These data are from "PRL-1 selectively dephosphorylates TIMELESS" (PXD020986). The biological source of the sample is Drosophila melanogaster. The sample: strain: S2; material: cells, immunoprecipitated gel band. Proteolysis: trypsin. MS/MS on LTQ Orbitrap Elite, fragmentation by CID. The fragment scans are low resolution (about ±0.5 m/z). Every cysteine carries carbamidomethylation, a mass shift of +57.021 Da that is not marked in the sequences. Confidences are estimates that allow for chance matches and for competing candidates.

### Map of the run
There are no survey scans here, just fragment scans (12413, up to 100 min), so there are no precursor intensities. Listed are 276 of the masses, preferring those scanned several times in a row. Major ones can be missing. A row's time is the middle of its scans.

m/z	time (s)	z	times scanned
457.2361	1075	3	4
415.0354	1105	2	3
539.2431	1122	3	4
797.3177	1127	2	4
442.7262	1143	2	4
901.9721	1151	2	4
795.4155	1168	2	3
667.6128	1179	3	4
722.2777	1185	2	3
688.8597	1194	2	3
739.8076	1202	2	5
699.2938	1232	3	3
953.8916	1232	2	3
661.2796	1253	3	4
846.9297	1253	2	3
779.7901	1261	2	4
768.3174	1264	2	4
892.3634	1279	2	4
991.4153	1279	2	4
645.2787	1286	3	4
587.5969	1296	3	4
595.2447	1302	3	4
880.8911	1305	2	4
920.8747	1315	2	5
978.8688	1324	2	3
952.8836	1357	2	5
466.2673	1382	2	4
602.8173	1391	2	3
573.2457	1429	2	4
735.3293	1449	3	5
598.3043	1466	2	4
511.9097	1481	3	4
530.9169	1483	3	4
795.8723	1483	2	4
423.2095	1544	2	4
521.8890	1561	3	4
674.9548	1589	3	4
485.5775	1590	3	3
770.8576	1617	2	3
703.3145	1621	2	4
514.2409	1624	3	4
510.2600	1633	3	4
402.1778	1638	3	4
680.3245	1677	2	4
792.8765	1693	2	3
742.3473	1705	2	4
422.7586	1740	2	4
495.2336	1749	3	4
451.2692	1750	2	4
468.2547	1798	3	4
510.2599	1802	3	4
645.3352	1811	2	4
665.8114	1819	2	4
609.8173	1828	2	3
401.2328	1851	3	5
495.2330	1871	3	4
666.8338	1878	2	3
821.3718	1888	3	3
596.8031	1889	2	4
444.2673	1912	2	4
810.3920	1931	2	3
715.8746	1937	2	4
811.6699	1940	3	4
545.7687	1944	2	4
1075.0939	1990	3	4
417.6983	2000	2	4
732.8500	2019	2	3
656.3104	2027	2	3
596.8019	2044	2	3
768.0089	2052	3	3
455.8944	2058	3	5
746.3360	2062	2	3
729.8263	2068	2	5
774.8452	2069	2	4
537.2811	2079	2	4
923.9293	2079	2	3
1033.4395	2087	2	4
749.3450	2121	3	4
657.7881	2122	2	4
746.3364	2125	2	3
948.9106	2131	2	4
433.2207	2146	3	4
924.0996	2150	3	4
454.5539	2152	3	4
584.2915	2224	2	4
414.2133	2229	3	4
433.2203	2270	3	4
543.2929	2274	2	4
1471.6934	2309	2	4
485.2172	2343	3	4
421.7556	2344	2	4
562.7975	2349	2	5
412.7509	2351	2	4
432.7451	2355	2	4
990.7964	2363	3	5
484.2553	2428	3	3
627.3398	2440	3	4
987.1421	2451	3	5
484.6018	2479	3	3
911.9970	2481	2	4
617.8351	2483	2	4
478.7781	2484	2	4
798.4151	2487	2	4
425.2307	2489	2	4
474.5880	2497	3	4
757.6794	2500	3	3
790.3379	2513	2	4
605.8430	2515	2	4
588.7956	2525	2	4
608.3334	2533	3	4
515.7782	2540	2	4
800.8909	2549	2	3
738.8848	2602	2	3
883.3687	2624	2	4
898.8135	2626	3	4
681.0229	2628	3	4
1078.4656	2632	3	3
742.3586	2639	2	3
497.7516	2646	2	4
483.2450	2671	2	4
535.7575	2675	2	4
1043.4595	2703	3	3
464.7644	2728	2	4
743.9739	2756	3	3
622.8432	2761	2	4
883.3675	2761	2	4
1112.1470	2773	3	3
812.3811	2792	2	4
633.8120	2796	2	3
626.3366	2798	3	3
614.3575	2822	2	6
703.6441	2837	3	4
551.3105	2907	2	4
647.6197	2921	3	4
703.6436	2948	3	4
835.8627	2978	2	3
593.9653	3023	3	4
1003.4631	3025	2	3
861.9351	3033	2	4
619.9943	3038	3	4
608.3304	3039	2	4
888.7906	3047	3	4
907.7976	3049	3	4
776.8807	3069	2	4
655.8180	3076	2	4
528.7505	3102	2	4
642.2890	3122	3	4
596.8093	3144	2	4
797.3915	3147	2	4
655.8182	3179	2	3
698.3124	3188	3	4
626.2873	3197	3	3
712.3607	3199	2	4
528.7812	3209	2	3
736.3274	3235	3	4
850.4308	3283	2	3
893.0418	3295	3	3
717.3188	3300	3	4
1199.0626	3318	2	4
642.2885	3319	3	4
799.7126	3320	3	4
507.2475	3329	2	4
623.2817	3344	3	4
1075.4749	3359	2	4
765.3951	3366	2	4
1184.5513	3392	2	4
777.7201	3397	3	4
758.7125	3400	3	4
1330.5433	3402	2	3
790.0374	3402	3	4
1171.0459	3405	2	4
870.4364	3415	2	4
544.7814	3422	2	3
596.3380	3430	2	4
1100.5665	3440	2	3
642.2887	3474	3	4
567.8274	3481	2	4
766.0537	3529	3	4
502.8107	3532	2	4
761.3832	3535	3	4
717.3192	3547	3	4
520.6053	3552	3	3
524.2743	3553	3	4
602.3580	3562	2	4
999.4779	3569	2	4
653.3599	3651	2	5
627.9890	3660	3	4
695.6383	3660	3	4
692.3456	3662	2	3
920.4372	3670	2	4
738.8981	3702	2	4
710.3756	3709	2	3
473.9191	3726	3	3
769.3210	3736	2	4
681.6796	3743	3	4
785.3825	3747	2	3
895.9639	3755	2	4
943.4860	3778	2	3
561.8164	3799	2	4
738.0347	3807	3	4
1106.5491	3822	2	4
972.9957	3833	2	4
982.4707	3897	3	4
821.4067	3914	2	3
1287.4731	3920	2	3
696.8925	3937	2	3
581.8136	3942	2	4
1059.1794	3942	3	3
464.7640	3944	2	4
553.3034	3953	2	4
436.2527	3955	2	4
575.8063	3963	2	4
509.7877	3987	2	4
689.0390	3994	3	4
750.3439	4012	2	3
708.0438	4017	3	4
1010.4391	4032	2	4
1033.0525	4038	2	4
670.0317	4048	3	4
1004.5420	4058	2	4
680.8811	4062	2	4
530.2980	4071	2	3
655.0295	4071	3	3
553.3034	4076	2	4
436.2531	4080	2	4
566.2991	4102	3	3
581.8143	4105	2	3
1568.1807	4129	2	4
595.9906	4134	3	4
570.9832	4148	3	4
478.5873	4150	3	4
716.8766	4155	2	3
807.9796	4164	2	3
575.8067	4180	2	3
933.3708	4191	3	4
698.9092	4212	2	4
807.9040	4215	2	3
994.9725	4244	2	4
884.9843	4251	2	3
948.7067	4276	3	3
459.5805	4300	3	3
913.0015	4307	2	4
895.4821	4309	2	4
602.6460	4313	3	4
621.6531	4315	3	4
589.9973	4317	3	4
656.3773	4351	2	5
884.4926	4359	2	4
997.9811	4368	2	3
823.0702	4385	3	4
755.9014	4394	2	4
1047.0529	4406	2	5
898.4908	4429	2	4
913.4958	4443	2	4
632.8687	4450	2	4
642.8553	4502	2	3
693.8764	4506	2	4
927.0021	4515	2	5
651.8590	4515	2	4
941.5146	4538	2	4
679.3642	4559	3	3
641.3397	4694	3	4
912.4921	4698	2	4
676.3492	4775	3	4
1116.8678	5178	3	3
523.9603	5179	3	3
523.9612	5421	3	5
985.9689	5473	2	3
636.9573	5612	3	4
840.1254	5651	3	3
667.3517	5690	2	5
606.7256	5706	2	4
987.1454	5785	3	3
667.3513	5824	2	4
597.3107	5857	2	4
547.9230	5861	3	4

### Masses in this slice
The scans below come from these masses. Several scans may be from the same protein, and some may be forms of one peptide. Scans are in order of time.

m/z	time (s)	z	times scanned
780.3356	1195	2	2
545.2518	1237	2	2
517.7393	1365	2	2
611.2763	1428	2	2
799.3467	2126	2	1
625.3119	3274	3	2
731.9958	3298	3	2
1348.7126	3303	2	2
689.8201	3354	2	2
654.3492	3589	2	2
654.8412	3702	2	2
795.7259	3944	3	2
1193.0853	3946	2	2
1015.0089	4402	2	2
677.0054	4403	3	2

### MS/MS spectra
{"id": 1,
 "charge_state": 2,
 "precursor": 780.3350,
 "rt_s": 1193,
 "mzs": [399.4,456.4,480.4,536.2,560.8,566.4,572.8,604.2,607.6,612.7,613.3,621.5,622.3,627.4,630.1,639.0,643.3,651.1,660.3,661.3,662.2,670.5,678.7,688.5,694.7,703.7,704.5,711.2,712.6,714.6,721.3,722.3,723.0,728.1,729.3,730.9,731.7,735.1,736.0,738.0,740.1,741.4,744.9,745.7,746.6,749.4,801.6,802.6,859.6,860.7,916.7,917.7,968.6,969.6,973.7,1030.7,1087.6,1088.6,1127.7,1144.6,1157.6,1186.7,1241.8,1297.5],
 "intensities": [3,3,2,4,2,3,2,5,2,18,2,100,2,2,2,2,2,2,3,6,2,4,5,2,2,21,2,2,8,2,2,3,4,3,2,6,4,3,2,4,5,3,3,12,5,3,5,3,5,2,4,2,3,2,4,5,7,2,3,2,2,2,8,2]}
Ranked matches: {"FGNPGGGGGGGGGGGNNNR": "99%"}
Matched peaks: 399.4 [b4-NH3+] | 456.4 [b5-NH3+] | 612.7 [y16-H2O++] | 621.5 [y16++] | 670.5 [y7-H2O+] | 678.7 [y17++] | 741.4 [b10-NH3+] | 745.7 [y8+] | 746.6 [y8+ isotope] | 859.6 [y10+] | 860.7 [y10+ isotope] | 916.7 [y11+] | 917.7 [y11+ isotope] | 968.6 [b14-H2O+] | 973.7 [y12+] | 1030.7 [y13+] | 1087.6 [y14+] | 1088.6 [y14+ isotope] | 1127.7 [y15-NH3+] | 1241.8 [y16+]

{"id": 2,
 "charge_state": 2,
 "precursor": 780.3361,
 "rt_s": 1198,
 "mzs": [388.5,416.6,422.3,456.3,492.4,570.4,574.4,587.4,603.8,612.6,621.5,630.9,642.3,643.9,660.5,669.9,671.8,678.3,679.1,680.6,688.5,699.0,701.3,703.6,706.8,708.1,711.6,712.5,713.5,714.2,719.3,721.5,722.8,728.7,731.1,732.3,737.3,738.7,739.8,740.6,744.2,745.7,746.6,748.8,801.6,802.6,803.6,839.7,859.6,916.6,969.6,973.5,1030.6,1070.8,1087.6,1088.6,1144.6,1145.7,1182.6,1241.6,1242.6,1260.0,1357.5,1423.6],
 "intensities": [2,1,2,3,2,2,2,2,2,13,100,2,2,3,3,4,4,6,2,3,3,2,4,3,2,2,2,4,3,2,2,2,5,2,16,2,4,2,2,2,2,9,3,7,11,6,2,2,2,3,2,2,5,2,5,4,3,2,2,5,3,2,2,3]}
The same precursor as scan 1 and at about the same time. Shared peaks include scan 1's y8+, y11+, y12+, y13+, y14+, y16+ and y16++.
Ranked matches: {"FGNPGGGGGGGGGGGNNNR": "99%"}
Matched peaks: 388.5 [a4+] | 456.3 [b5-NH3+] | 574.4 [y5+] | 612.6 [y16-H2O++] | 621.5 [y16++] | 688.5 [y7+] | 701.3 [b9+] | 745.7 [y8+] | 746.6 [y8+ isotope] | 916.6 [y11+] | 973.5 [y12+] | 1030.6 [y13+] | 1087.6 [y14+] | 1088.6 [y14+ isotope] | 1144.6 [y15+] | 1145.7 [y15+ isotope] | 1241.6 [y16+] | 1242.6 [y16+ isotope]

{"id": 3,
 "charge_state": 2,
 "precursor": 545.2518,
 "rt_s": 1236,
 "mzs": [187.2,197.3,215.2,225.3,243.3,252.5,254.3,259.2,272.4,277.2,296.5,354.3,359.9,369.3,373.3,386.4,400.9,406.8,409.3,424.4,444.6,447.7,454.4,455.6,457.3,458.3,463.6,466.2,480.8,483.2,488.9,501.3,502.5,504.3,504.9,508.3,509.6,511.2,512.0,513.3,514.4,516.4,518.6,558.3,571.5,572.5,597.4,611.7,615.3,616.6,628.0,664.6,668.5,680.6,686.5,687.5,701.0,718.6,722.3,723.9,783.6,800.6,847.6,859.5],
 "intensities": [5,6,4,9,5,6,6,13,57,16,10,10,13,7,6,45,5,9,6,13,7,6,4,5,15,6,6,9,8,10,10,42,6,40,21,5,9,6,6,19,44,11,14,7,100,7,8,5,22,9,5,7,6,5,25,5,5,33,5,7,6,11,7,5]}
Ranked matches: {"ELEM[+15.9949]GGANPR": "99%"}
Matched peaks: 225.3 [b2-H2O+] | 243.3 [b2+] | 254.3 [y2-H2O+] | 272.4 [y2+] | 354.3 [b3-H2O+] | 359.9 [y7++] | 369.3 [y3-NH3+] | 386.4 [y3+] | 424.4 [y8++] | 457.3 [y4+] | 458.3 [y4+ isotope] | 501.3 [b4-H2O+] | 502.5 [b4-H2O+ isotope] | 514.4 [y5+] | 558.3 [b5-H2O+] | 571.5 [y6+] | 572.5 [y6+ isotope] | 615.3 [b6-H2O+] | 718.6 [y7+] | 847.6 [y8+]

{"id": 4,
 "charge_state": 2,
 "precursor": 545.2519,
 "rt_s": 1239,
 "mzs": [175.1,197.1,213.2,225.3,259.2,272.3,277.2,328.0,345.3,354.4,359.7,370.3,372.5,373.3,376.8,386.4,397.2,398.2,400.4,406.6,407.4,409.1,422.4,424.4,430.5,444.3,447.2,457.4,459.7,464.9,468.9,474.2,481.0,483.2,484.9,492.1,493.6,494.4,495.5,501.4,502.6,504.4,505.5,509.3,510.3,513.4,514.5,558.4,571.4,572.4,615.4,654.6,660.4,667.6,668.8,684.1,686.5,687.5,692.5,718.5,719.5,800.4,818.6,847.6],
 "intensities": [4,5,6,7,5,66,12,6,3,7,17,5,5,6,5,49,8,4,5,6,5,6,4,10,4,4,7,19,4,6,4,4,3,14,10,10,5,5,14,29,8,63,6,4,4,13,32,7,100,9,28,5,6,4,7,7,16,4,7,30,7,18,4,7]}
Same precursor as scan 3 and at about the same time. Recurring here: that scan's y3+, y4+, y5+, y6+, y7+, y7++, y8+ and y8++.
Ranked matches: {"ELEM[+15.9949]GGANPR": "99%"}
Matched peaks: 225.3 [b2-H2O+] | 272.3 [y2+] | 354.4 [b3-H2O+] | 359.7 [y7++] | 386.4 [y3+] | 424.4 [y8++] | 457.4 [y4+] | 501.4 [b4-H2O+] | 502.6 [b4-H2O+ isotope] | 514.5 [y5+] | 558.4 [b5-H2O+] | 571.4 [y6+] | 572.4 [y6+ isotope] | 615.4 [b6-H2O+] | 686.5 [b7-H2O+] | 687.5 [b7-H2O+ isotope] | 718.5 [y7+] | 719.5 [y7+ isotope] | 800.4 [b8-H2O+] | 847.6 [y8+]

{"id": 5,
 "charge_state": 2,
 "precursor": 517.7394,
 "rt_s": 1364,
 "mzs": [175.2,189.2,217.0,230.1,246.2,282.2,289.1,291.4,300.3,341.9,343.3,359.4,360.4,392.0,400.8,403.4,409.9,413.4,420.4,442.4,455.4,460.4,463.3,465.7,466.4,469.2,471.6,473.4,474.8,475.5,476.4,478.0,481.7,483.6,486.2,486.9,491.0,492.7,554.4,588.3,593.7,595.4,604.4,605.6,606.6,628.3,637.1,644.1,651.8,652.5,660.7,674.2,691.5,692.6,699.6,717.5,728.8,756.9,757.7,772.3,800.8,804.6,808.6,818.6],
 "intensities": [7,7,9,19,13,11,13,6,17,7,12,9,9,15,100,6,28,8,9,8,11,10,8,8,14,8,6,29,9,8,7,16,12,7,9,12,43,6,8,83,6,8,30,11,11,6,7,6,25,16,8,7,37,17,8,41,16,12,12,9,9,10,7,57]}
Ranked matches: {"DTTEDNLAR": "99%"}
Matched peaks: 175.2 [y1+] | 189.2 [a2+] | 217.0 [b2+] | 246.2 [y2+] | 300.3 [b3-H2O+] | 359.4 [y3+] | 400.8 [y7-H2O++] | 409.9 [y7++] | 460.4 [y8++] | 473.4 [y4+] | 588.3 [y5+] | 717.5 [y6+] | 772.3 [b7-NH3+] | 818.6 [y7+]

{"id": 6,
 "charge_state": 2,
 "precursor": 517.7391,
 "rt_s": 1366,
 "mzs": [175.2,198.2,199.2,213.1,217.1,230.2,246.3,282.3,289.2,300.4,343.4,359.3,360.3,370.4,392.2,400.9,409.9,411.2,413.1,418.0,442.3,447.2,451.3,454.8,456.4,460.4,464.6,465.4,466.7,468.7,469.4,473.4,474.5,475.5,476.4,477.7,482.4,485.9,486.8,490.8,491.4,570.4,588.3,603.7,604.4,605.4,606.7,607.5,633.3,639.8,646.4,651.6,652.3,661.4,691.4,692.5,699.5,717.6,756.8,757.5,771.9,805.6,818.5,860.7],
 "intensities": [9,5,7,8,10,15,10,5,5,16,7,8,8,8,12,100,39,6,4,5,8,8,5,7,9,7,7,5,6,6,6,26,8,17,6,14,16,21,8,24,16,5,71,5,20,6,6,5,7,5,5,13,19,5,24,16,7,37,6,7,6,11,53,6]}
The same precursor as scan 5 and at about the same time. Recurring here: that scan's y1+, y2+, y3+, y4+, y5+, y6+, y7+ and y7++.
Ranked matches: {"DTTEDNLAR": "99%"}
Matched peaks: 175.2 [y1+] | 199.2 [b2-H2O+] | 217.1 [b2+] | 246.3 [y2+] | 359.3 [y3+] | 400.9 [y7-H2O++] | 409.9 [y7++] | 447.2 [b4+] | 456.4 [y4-NH3+] | 473.4 [y4+] | 474.5 [y4+ isotope] | 570.4 [y5-H2O+] | 588.3 [y5+] | 699.5 [y6-H2O+] | 717.6 [y6+] | 818.5 [y7+]

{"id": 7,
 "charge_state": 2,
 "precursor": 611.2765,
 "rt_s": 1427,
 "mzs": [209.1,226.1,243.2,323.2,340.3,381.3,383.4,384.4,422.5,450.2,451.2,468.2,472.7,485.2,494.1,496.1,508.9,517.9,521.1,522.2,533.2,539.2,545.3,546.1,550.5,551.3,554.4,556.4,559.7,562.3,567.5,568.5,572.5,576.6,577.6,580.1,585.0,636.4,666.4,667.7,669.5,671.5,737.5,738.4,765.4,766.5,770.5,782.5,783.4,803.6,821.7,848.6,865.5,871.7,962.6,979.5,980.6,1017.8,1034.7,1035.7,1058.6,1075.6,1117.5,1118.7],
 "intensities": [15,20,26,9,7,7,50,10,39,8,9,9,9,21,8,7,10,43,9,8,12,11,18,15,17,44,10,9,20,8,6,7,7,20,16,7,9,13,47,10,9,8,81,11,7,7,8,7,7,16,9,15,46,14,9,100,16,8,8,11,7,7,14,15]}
Ranked matches: {"NQNQADEFQK": "99%"}
Matched peaks: 226.1 [b2-NH3+] | 243.2 [b2+] | 340.3 [b3-NH3+] | 422.5 [y3+] | 468.2 [b4-NH3+] | 485.2 [b4+] | 539.2 [b5-NH3+] | 551.3 [y4+] | 554.4 [y9++] | 556.4 [b5+] | 666.4 [y5+] | 671.5 [b6+] | 737.5 [y6+] | 738.4 [y6+ isotope] | 782.5 [b7-H2O+] | 783.4 [b7-NH3+] | 865.5 [y7+] | 979.5 [y8+] | 980.6 [y8+ isotope] | 1058.6 [b9-NH3+] | 1075.6 [b9+]

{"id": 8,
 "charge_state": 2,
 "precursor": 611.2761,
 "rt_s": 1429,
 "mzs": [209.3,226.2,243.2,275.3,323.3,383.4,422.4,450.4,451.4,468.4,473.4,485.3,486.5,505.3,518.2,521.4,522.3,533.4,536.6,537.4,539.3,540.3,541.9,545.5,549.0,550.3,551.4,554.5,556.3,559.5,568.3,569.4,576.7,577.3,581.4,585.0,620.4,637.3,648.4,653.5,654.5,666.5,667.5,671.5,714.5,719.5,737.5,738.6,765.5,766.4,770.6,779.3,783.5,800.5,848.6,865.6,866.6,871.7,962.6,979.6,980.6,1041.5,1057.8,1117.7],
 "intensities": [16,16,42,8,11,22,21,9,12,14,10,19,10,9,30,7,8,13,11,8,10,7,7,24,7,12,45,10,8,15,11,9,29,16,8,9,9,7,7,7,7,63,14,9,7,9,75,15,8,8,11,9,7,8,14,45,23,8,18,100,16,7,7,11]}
Same precursor as scan 7 and at about the same time. Recurring here: scan 7's b6+, y3+, y4+, y5+, y6+, y7+, y8+ and y9++.
Ranked matches: {"NQNQADEFQK": "99%"}
Matched peaks: 226.2 [b2-NH3+] | 243.2 [b2+] | 275.3 [y2+] | 422.4 [y3+] | 468.4 [b4-NH3+] | 485.3 [b4+] | 533.4 [y4-H2O+] | 539.3 [b5-NH3+] | 551.4 [y4+] | 554.5 [y9++] | 556.3 [b5+] | 648.4 [y5-H2O+] | 653.5 [b6-H2O+] | 654.5 [b6-NH3+] | 666.5 [y5+] | 667.5 [y5+ isotope] | 671.5 [b6+] | 719.5 [y6-H2O+] | 737.5 [y6+] | 738.6 [y6+ isotope] | 783.5 [b7-NH3+] | 800.5 [b7+] | 865.6 [y7+] | 866.6 [y7+ isotope] | 979.6 [y8+] | 980.6 [y8+ isotope]

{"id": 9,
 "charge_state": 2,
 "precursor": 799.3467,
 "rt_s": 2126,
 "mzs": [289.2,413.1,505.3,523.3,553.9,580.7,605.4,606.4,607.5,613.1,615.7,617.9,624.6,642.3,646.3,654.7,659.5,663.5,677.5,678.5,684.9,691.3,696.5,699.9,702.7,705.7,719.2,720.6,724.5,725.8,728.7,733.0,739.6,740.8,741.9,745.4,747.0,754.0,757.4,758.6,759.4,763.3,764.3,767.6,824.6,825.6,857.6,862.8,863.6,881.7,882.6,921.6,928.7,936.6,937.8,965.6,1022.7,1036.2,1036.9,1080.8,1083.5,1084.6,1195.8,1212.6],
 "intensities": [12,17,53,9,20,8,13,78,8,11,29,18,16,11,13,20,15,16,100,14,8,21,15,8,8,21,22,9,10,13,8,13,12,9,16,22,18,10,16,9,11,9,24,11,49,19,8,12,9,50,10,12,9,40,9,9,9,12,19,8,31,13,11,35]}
Ranked matches: {"ASNLEM[+15.9949]CVATSENR": "99%"}
Matched peaks: 289.2 [y2+] | 505.3 [y4+] | 606.4 [y5+] | 607.5 [y5+ isotope] | 659.5 [y6-H2O+] | 663.5 [y11++] | 677.5 [y6+] | 678.5 [y6+ isotope] | 720.6 [y12++] | 921.6 [b8+] | 936.6 [y8+] | 937.8 [y8+ isotope] | 1083.5 [y9+] | 1084.6 [y9+ isotope] | 1212.6 [y10+]

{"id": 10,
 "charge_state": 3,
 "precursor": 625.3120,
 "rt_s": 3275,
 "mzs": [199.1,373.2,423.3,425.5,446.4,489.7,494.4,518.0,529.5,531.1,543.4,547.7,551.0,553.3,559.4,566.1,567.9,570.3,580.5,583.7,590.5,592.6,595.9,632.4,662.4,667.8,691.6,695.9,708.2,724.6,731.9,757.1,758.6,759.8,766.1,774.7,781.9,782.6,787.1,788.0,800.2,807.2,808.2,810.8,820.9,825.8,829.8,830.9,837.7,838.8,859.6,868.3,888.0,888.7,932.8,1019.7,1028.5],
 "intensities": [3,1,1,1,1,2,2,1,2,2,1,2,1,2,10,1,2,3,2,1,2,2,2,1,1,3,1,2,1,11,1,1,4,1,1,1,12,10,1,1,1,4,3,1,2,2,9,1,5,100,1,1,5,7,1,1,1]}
Ranked matches: {"VVLDNWCQTPTHYIK": "99%"}
Matched peaks: 199.1 [b2+] | 592.6 [y14+++] | 667.8 [y10++] | 724.6 [y11++] | 758.6 [y6+] | 781.9 [y12++] | 829.8 [y13-H2O++ or y13-NH3++] | 838.8 [y13++] | 888.0 [y14++]

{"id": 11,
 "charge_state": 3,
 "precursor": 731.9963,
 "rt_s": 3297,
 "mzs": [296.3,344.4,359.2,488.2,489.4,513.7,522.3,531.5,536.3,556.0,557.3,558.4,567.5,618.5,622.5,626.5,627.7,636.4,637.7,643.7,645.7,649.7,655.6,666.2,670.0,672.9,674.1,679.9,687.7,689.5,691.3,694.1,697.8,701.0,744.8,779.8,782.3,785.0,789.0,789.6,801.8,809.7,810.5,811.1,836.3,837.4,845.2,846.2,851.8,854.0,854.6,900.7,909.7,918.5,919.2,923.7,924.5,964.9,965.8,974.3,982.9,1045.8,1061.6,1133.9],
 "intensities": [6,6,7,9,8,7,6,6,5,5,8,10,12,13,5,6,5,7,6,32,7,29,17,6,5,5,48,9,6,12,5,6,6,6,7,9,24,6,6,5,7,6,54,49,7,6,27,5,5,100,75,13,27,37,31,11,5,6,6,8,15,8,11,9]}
Ranked matches: {"DDQESGTDGRPLSFAEWQR": "99%"}
Matched peaks: 359.2 [b3+] | 488.2 [b4+] | 531.5 [b10++] | 557.3 [b5-H2O+] | 558.4 [b5-NH3+ or y9-H2O++] | 567.5 [y9++] | 618.5 [y4+] | 645.7 [y10++] | 655.6 [y17+++] | 674.1 [y11++] | 679.9 [b13++] | 689.5 [y5+] | 782.3 [y13++] | 789.0 [b15++] | 810.5 [y14++] | 909.7 [y16-H2O++] | 918.5 [y16++] | 923.7 [y7+] | 924.5 [y7+ isotope] | 982.9 [y17++] | 1061.6 [b10+] | 1133.9 [y9+]

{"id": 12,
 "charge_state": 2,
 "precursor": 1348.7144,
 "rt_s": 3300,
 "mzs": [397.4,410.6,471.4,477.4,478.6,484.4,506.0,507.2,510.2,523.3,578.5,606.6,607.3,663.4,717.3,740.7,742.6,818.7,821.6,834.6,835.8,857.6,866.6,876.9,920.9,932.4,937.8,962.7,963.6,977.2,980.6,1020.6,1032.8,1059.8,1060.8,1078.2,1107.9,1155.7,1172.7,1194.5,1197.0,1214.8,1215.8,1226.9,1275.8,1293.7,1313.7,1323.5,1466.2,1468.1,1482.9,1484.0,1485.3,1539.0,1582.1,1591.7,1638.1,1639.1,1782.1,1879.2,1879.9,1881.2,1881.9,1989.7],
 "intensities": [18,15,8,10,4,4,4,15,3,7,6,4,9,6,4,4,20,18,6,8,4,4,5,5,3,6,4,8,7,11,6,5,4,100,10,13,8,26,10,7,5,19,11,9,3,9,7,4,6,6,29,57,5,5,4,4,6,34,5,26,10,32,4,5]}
Ranked matches: {"APAAPVVPDPTVVPPTQPPPVSTNYGK": "90%"}
Matched peaks: 507.2 [b6+] | 578.5 [a7+] | 606.6 [b7+] | 818.7 [b9+] | 962.7 [y9+] | 1059.8 [y10+] | 1060.8 [y10+ isotope] | 1197.0 [b13-H2O+] | 1214.8 [b13+] | 1215.8 [b13+ isotope] | 1293.7 [b14-H2O+] | 1482.9 [y14+] | 1582.1 [y15+] | 1638.1 [b17+] | 1782.1 [y17+] | 1879.2 [y18+]

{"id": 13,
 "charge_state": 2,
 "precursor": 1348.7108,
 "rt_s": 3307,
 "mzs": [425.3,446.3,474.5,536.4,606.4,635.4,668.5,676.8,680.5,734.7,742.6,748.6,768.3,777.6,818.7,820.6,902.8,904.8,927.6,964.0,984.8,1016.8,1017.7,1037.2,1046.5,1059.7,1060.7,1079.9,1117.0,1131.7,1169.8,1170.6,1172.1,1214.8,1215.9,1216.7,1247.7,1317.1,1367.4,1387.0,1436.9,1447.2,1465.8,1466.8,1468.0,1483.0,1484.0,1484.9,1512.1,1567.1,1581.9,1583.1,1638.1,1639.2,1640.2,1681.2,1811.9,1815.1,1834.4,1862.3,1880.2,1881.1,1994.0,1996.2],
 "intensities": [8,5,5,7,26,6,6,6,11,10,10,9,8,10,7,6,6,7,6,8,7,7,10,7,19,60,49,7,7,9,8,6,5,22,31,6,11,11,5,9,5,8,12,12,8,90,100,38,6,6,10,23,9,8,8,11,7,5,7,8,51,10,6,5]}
The same precursor as scan 12 and at about the same time. Recurring here: scan 12's b7+, b9+, b13+, b17+, y10+, y14+ and y15+.
Ranked matches: {"APAAPVVPDPTVVPPTQPPPVSTNYGK": "90%"}
Matched peaks: 606.4 [b7+] | 818.7 [b9+] | 1016.8 [b11+] | 1037.2 [y20-H2O++] | 1046.5 [y20++] | 1059.7 [y10+] | 1060.7 [y10+ isotope] | 1214.8 [b13+] | 1465.8 [y14-NH3+] | 1466.8 [y14-NH3+ isotope] | 1483.0 [y14+] | 1484.0 [y14+ isotope] | 1581.9 [y15+] | 1638.1 [b17+] | 1639.2 [b17+ isotope] | 1681.2 [y16+] | 1815.1 [b19-NH3+]

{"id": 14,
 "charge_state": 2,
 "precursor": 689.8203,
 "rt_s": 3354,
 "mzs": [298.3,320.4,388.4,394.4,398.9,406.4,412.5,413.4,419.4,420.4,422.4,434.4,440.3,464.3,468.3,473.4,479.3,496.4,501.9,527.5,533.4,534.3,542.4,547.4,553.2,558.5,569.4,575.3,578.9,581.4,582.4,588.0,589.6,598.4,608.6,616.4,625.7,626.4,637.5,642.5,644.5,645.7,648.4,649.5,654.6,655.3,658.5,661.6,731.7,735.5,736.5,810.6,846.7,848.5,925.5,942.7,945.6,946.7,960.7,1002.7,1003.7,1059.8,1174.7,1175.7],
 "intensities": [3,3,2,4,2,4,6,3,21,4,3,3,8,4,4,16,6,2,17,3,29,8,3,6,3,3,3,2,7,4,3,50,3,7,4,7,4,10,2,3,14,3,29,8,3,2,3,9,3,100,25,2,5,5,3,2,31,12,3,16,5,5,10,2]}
Ranked matches: {"GFN[+0.9840]GGPISDNPFR": "99%"}
Matched peaks: 320.4 [b3+] | 406.4 [a5+] | 419.4 [y3+] | 420.4 [y3+ isotope] | 434.4 [b5+] | 473.4 [y8++] | 501.9 [y9++] | 533.4 [y4+] | 534.3 [y4+ isotope] | 588.0 [y11++] | 616.4 [a7+] | 626.4 [b7-H2O+] | 644.5 [b7+] | 648.4 [y5+] | 649.5 [y5+ isotope] | 661.6 [y12++] | 735.5 [y6+] | 736.5 [y6+ isotope] | 848.5 [y7+] | 945.6 [y8+] | 946.7 [y8+ isotope] | 1002.7 [y9+] | 1003.7 [y9+ isotope] | 1174.7 [y11+] | 1175.7 [y11+ isotope]

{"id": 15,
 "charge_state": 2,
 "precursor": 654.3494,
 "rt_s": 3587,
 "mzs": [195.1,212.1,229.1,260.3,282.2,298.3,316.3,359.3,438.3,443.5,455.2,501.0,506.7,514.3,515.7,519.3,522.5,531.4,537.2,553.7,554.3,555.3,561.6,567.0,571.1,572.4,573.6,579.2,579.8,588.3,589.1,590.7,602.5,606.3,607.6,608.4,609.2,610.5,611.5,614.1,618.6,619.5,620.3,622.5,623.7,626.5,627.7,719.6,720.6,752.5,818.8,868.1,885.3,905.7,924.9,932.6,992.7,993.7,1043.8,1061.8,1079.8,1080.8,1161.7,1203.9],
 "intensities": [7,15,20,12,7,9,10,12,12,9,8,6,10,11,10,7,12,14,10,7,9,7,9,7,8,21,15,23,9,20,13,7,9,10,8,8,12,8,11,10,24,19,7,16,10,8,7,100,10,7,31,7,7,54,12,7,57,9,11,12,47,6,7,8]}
Ranked matches: {"NNSSSVFNVVLK": "99%"}
Matched peaks: 212.1 [b2-NH3+] | 229.1 [b2+] | 260.3 [y2+] | 298.3 [b3-H2O+] | 316.3 [b3+] | 359.3 [y3+] | 554.3 [y5-H2O+] | 572.4 [y5+] | 719.6 [y6+] | 720.6 [y6+ isotope] | 818.8 [y7+] | 905.7 [y8+] | 932.6 [b9-NH3+] | 992.7 [y9+] | 993.7 [y9+ isotope] | 1061.8 [y10-H2O+] | 1079.8 [y10+] | 1080.8 [y10+ isotope] | 1161.7 [b11+]

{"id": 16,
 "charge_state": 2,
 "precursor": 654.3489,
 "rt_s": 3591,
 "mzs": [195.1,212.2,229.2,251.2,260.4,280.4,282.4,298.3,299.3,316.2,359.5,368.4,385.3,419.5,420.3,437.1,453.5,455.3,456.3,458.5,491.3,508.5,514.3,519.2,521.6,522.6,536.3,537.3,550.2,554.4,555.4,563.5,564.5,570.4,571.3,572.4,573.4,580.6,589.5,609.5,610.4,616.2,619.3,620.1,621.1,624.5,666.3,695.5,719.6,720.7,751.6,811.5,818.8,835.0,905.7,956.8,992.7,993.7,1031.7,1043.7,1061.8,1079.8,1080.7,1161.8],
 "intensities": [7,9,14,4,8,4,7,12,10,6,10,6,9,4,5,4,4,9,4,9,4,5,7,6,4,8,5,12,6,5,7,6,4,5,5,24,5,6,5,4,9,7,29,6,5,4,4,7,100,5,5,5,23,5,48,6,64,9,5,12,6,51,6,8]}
The same precursor as scan 15 and at about the same time. Recurring here: scan 15's b11+, y2+, y3+, y6+, y7+, y8+, y9+ and y10+.
Ranked matches: {"NNSSSVFNVVLK": "99%"}
Matched peaks: 212.2 [b2-NH3+] | 229.2 [b2+] | 260.4 [y2+] | 298.3 [b3-H2O+] | 316.2 [b3+] | 359.5 [y3+] | 385.3 [b4-H2O+] | 453.5 [y8++] | 458.5 [y4+] | 555.4 [y5-NH3+] | 572.4 [b6-NH3+ or y5+] | 589.5 [b6+] | 719.6 [y6+] | 720.7 [y6+ isotope] | 818.8 [y7+] | 905.7 [y8+] | 992.7 [y9+] | 993.7 [y9+ isotope] | 1031.7 [b10-NH3+] | 1061.8 [y10-H2O+] | 1079.8 [y10+] | 1080.7 [y10+ isotope] | 1161.8 [b11+]

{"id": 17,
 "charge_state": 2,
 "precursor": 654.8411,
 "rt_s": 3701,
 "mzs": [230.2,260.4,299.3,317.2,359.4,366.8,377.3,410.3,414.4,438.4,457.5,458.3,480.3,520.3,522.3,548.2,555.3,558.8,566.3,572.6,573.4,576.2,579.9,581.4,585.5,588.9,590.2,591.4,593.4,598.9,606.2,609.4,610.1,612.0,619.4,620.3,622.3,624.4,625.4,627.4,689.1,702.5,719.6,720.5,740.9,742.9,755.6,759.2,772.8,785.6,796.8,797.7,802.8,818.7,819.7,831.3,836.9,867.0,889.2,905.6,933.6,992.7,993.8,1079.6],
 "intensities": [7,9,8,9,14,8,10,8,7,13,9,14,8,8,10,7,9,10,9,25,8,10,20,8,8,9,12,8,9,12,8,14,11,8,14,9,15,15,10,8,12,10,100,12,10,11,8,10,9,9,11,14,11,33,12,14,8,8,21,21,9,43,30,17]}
Relative to scan 15, this peptide measures about 0.98 Da heavier. Recurring here: that scan's y2+, y3+, y5+, y6+, y7+, y8+, y9+ and y10+.
Ranked matches: {"NN[+0.9840]SSSVFNVVLK": "65%", "N[+0.9840]NSSSVFNVVLK": "35%"}
Positional isomers that this scan does not fully resolve.
Matched peaks, taking the likeliest candidate: 230.2 [b2+] | 260.4 [y2+] | 299.3 [b3-H2O+] | 317.2 [b3+] | 359.4 [y3+] | 572.6 [y5+] | 702.5 [y6-NH3+] | 719.6 [y6+] | 720.5 [y6+ isotope] | 818.7 [y7+] | 819.7 [y7+ isotope] | 905.6 [y8+] | 992.7 [y9+] | 993.8 [y9+ isotope] | 1079.6 [y10+]

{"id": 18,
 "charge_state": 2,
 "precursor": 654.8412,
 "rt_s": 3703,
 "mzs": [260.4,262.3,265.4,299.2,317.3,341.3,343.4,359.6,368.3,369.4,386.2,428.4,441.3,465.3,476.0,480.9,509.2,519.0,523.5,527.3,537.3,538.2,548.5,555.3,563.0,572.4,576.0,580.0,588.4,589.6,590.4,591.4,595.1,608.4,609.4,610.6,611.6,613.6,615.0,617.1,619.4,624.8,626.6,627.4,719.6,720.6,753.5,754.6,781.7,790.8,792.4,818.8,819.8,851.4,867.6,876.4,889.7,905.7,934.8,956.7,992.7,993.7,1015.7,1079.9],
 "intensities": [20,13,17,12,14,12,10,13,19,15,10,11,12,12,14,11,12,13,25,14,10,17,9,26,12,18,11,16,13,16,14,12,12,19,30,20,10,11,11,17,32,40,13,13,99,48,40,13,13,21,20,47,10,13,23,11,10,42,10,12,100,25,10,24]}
Relative to scan 15, the neutral mass is about 0.98 Da heavier. The peaks in common include that scan's y2+, y3+, y6+, y7+, y8+, y9+ and y10+.
Ranked matches: {"NN[+0.9840]SSSVFNVVLK": "55%", "N[+0.9840]NSSSVFNVVLK": "45%"}
Positional isomers that this scan does not fully resolve.
Matched peaks, taking the likeliest candidate: 260.4 [y2+] | 299.2 [b3-H2O+] | 317.3 [b3+] | 359.6 [y3+] | 386.2 [b4-H2O+] | 572.4 [y5+ or b6-H2O+] | 719.6 [y6+] | 720.6 [y6+ isotope] | 818.8 [y7+] | 819.8 [y7+ isotope] | 851.4 [b8+] | 905.7 [y8+] | 992.7 [y9+] | 993.7 [y9+ isotope] | 1079.9 [y10+]

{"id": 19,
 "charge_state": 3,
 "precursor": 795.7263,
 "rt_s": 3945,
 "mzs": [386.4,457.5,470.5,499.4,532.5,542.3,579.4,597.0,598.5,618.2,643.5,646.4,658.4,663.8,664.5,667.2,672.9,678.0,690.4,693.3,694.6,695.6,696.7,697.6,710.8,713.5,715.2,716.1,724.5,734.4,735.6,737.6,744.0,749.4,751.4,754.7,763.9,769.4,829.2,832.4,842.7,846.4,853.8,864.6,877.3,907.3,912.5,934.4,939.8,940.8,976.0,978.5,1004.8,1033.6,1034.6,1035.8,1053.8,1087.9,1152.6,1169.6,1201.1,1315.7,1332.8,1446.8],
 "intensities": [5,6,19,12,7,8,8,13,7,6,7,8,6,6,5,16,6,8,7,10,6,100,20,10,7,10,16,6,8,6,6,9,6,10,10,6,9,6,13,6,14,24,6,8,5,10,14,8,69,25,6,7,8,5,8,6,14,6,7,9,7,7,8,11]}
Ranked matches: {"IWNQGNAQEQYNPFPVNPLR": "99%"}
Matched peaks: 386.4 [a3+] | 470.5 [y8++] | 499.4 [y4+] | 542.3 [b4+] | 598.5 [y5+] | 667.2 [b11++] | 672.9 [y11++] | 695.6 [y6+] | 696.7 [y6+ isotope] | 713.5 [b6+] | 715.2 [b12-H2O++] | 737.6 [y12++] | 842.7 [y7+] | 912.5 [b8+] | 939.8 [y8+] | 940.8 [y8+ isotope] | 1053.8 [y9+] | 1152.6 [b10-NH3+] | 1169.6 [b10+] | 1315.7 [b11-NH3+] | 1332.8 [b11+] | 1446.8 [b12+]

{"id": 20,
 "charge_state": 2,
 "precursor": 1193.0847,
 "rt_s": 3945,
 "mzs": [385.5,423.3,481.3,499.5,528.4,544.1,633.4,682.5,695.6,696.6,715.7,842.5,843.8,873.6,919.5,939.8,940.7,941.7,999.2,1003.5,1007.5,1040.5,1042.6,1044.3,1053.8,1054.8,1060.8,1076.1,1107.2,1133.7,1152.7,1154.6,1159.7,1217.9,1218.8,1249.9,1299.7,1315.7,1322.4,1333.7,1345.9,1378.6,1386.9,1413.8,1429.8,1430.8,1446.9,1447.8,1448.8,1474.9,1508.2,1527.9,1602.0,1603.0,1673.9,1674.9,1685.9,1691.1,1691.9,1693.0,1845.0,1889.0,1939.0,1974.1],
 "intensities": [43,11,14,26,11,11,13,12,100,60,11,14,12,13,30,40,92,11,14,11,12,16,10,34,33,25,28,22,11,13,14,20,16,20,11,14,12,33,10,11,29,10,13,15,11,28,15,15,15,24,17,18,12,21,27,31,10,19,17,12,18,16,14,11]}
Same neutral mass as scan 19, in a different charge state and at about the same time. Shared peaks include that scan's b12+, y4+, y6+, y7+, y8+ and y9+.
Ranked matches: {"IWNQGNAQEQYNPFPVNPLR": "90%"}
Matched peaks: 385.5 [y3+] | 499.5 [y4+] | 695.6 [y6+] | 842.5 [y7+] | 939.8 [y8+] | 1053.8 [y9+] | 1054.8 [y9+ isotope] | 1152.7 [b10-NH3+] | 1315.7 [b11-NH3+] | 1429.8 [b12-NH3+] | 1446.9 [b12+] | 1447.8 [b12+ isotope] | 1602.0 [y13+] | 1673.9 [b14-NH3+] | 1674.9 [b14-NH3+ isotope]

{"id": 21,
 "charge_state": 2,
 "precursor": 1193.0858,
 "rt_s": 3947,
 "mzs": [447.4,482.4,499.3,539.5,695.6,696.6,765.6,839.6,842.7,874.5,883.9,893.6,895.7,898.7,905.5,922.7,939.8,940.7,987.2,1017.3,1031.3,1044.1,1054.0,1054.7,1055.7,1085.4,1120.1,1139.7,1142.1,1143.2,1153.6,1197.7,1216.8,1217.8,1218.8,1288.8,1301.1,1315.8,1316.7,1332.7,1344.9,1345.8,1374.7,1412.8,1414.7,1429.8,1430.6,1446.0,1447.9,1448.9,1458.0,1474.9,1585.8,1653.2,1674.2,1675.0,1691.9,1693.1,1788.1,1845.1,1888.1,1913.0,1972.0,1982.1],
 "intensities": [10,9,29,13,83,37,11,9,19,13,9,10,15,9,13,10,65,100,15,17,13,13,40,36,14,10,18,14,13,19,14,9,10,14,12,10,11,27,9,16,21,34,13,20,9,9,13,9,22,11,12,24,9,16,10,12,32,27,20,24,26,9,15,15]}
The same neutral mass as scan 19, at another charge and at about the same time. Shared peaks include that scan's b11+, y4+, y6+, y7+, y8+ and y9+.
Ranked matches: {"IWNQGNAQEQYNPFPVNPLR": "99%"}
Matched peaks: 482.4 [y4-NH3+] | 499.3 [y4+] | 695.6 [y6+] | 696.6 [y6+ isotope] | 842.7 [y7+] | 895.7 [b8-NH3+] | 922.7 [y8-NH3+ or y16++] | 939.8 [y8+] | 1054.0 [y9+] | 1216.8 [y10+] | 1315.8 [b11-NH3+] | 1316.7 [b11-NH3+ isotope] | 1332.7 [b11+] | 1344.9 [y11+] | 1429.8 [b12-NH3+] | 1788.1 [b15+] | 1972.0 [y17+]

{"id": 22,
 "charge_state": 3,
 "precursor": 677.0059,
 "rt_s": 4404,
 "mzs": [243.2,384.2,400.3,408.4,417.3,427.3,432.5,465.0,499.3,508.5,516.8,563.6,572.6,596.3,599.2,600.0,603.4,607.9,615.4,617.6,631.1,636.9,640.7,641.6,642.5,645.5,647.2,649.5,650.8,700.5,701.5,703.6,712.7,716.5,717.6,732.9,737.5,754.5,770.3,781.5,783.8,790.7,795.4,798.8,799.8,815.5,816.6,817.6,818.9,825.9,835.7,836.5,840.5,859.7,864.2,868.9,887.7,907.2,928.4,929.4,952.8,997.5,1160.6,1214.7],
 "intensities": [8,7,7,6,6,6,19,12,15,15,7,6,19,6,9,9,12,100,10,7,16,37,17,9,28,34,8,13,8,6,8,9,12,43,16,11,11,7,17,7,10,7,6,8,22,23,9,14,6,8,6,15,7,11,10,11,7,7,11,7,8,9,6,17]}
Ranked matches: {"DPNFINNLSQAVANVQER": "90%"}
Matched peaks: 432.5 [y3+] | 465.0 [b8++] | 508.5 [b9++] | 572.6 [b10++] | 599.2 [y11-H2O++ or b11-H2O++] | 607.9 [y11++ or b11++] | 645.5 [y5+] | 701.5 [b6+] | 716.5 [y6+] | 717.6 [y6+ isotope] | 799.8 [b15++] | 815.5 [y7+ or b7+] | 928.4 [b17++ or b8+] | 1214.7 [b11+ or y11+]

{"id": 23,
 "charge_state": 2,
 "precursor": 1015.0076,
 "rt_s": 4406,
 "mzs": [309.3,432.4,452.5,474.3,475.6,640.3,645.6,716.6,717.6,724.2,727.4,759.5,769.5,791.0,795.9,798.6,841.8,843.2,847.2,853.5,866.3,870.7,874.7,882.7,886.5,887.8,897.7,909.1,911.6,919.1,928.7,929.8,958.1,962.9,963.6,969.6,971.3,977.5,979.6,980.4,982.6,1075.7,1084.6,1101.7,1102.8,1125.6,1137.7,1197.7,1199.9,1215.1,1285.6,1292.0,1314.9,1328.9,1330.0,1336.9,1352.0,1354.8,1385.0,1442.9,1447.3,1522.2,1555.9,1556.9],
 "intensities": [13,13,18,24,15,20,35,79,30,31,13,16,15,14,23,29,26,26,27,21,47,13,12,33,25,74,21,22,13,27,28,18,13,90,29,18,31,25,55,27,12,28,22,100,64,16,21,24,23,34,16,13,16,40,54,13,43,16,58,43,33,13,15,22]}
The same neutral mass as scan 22, at another charge and at about the same time. Shared peaks include that scan's y3+, y5+ and y6+.
Ranked matches: {"DPNFINNLSQAVANVQER": "99%"}
Matched peaks: 309.3 [b3-H2O+] | 432.4 [y3+] | 474.3 [b4+] | 645.6 [y5+] | 716.6 [y6+] | 717.6 [y6+ isotope] | 798.6 [b7-NH3+] | 886.5 [y8+] | 909.1 [y16++] | 911.6 [b8-NH3+] | 928.7 [b8+] | 929.8 [b8+ isotope] | 1101.7 [y10+] | 1102.8 [y10+ isotope] | 1125.6 [b10-H2O+] | 1197.7 [b11-NH3+ or y11-NH3+] | 1215.1 [y11+] | 1328.9 [y12+] | 1385.0 [b13+] | 1442.9 [y13+] | 1555.9 [y14+]

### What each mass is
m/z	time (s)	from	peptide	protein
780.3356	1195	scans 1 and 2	FGNPGGGGGGGGGGGNNNR	ZAP3
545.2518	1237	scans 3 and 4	ELEM[+15.9949]GGANPR	ZAP3
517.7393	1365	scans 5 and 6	DTTEDNLAR	ZAP3
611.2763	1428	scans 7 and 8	NQNQADEFQK	ZAP3
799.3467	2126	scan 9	ASNLEM[+15.9949]CVATSENR	ZAP3
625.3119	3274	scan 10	VVLDNWCQTPTHYIK	ZAP3
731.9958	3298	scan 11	DDQESGTDGRPLSFAEWQR	ZAP3
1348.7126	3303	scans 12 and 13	APAAPVVPDPTVVPPTQPPPVSTNYGK	ZAP3
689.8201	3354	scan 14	GFN[+0.9840]GGPISDNPFR	ZAP3
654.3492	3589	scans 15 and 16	NNSSSVFNVVLK	ZAP3
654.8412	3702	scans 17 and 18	NN[+0.9840]SSSVFNVVLK (site uncertain)	ZAP3
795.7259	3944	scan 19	IWNQGNAQEQYNPFPVNPLR	ZAP3
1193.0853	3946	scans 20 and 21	IWNQGNAQEQYNPFPVNPLR	ZAP3
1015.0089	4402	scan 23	DPNFINNLSQAVANVQER	ZAP3
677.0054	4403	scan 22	DPNFINNLSQAVANVQER	ZAP3

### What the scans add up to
- Scans 1, 2, 3, 4, 5, 6, 7, 8, 9, 10, 11, 12, 13, 14, 15, 16, 17, 18, 19, 20, 21, 22 and 23: 12 peptides of YLP motif-containing protein 1 (ZAP3, M9NGY4). These scans cover residues 805-831, 901-912, 946-963, 973-991, 1187-1199, 1229-1247, 1423-1432, 1469-1488, 1524-1537, 1581-1590, 1705-1719 and 1788-1796 of its 1885 residues.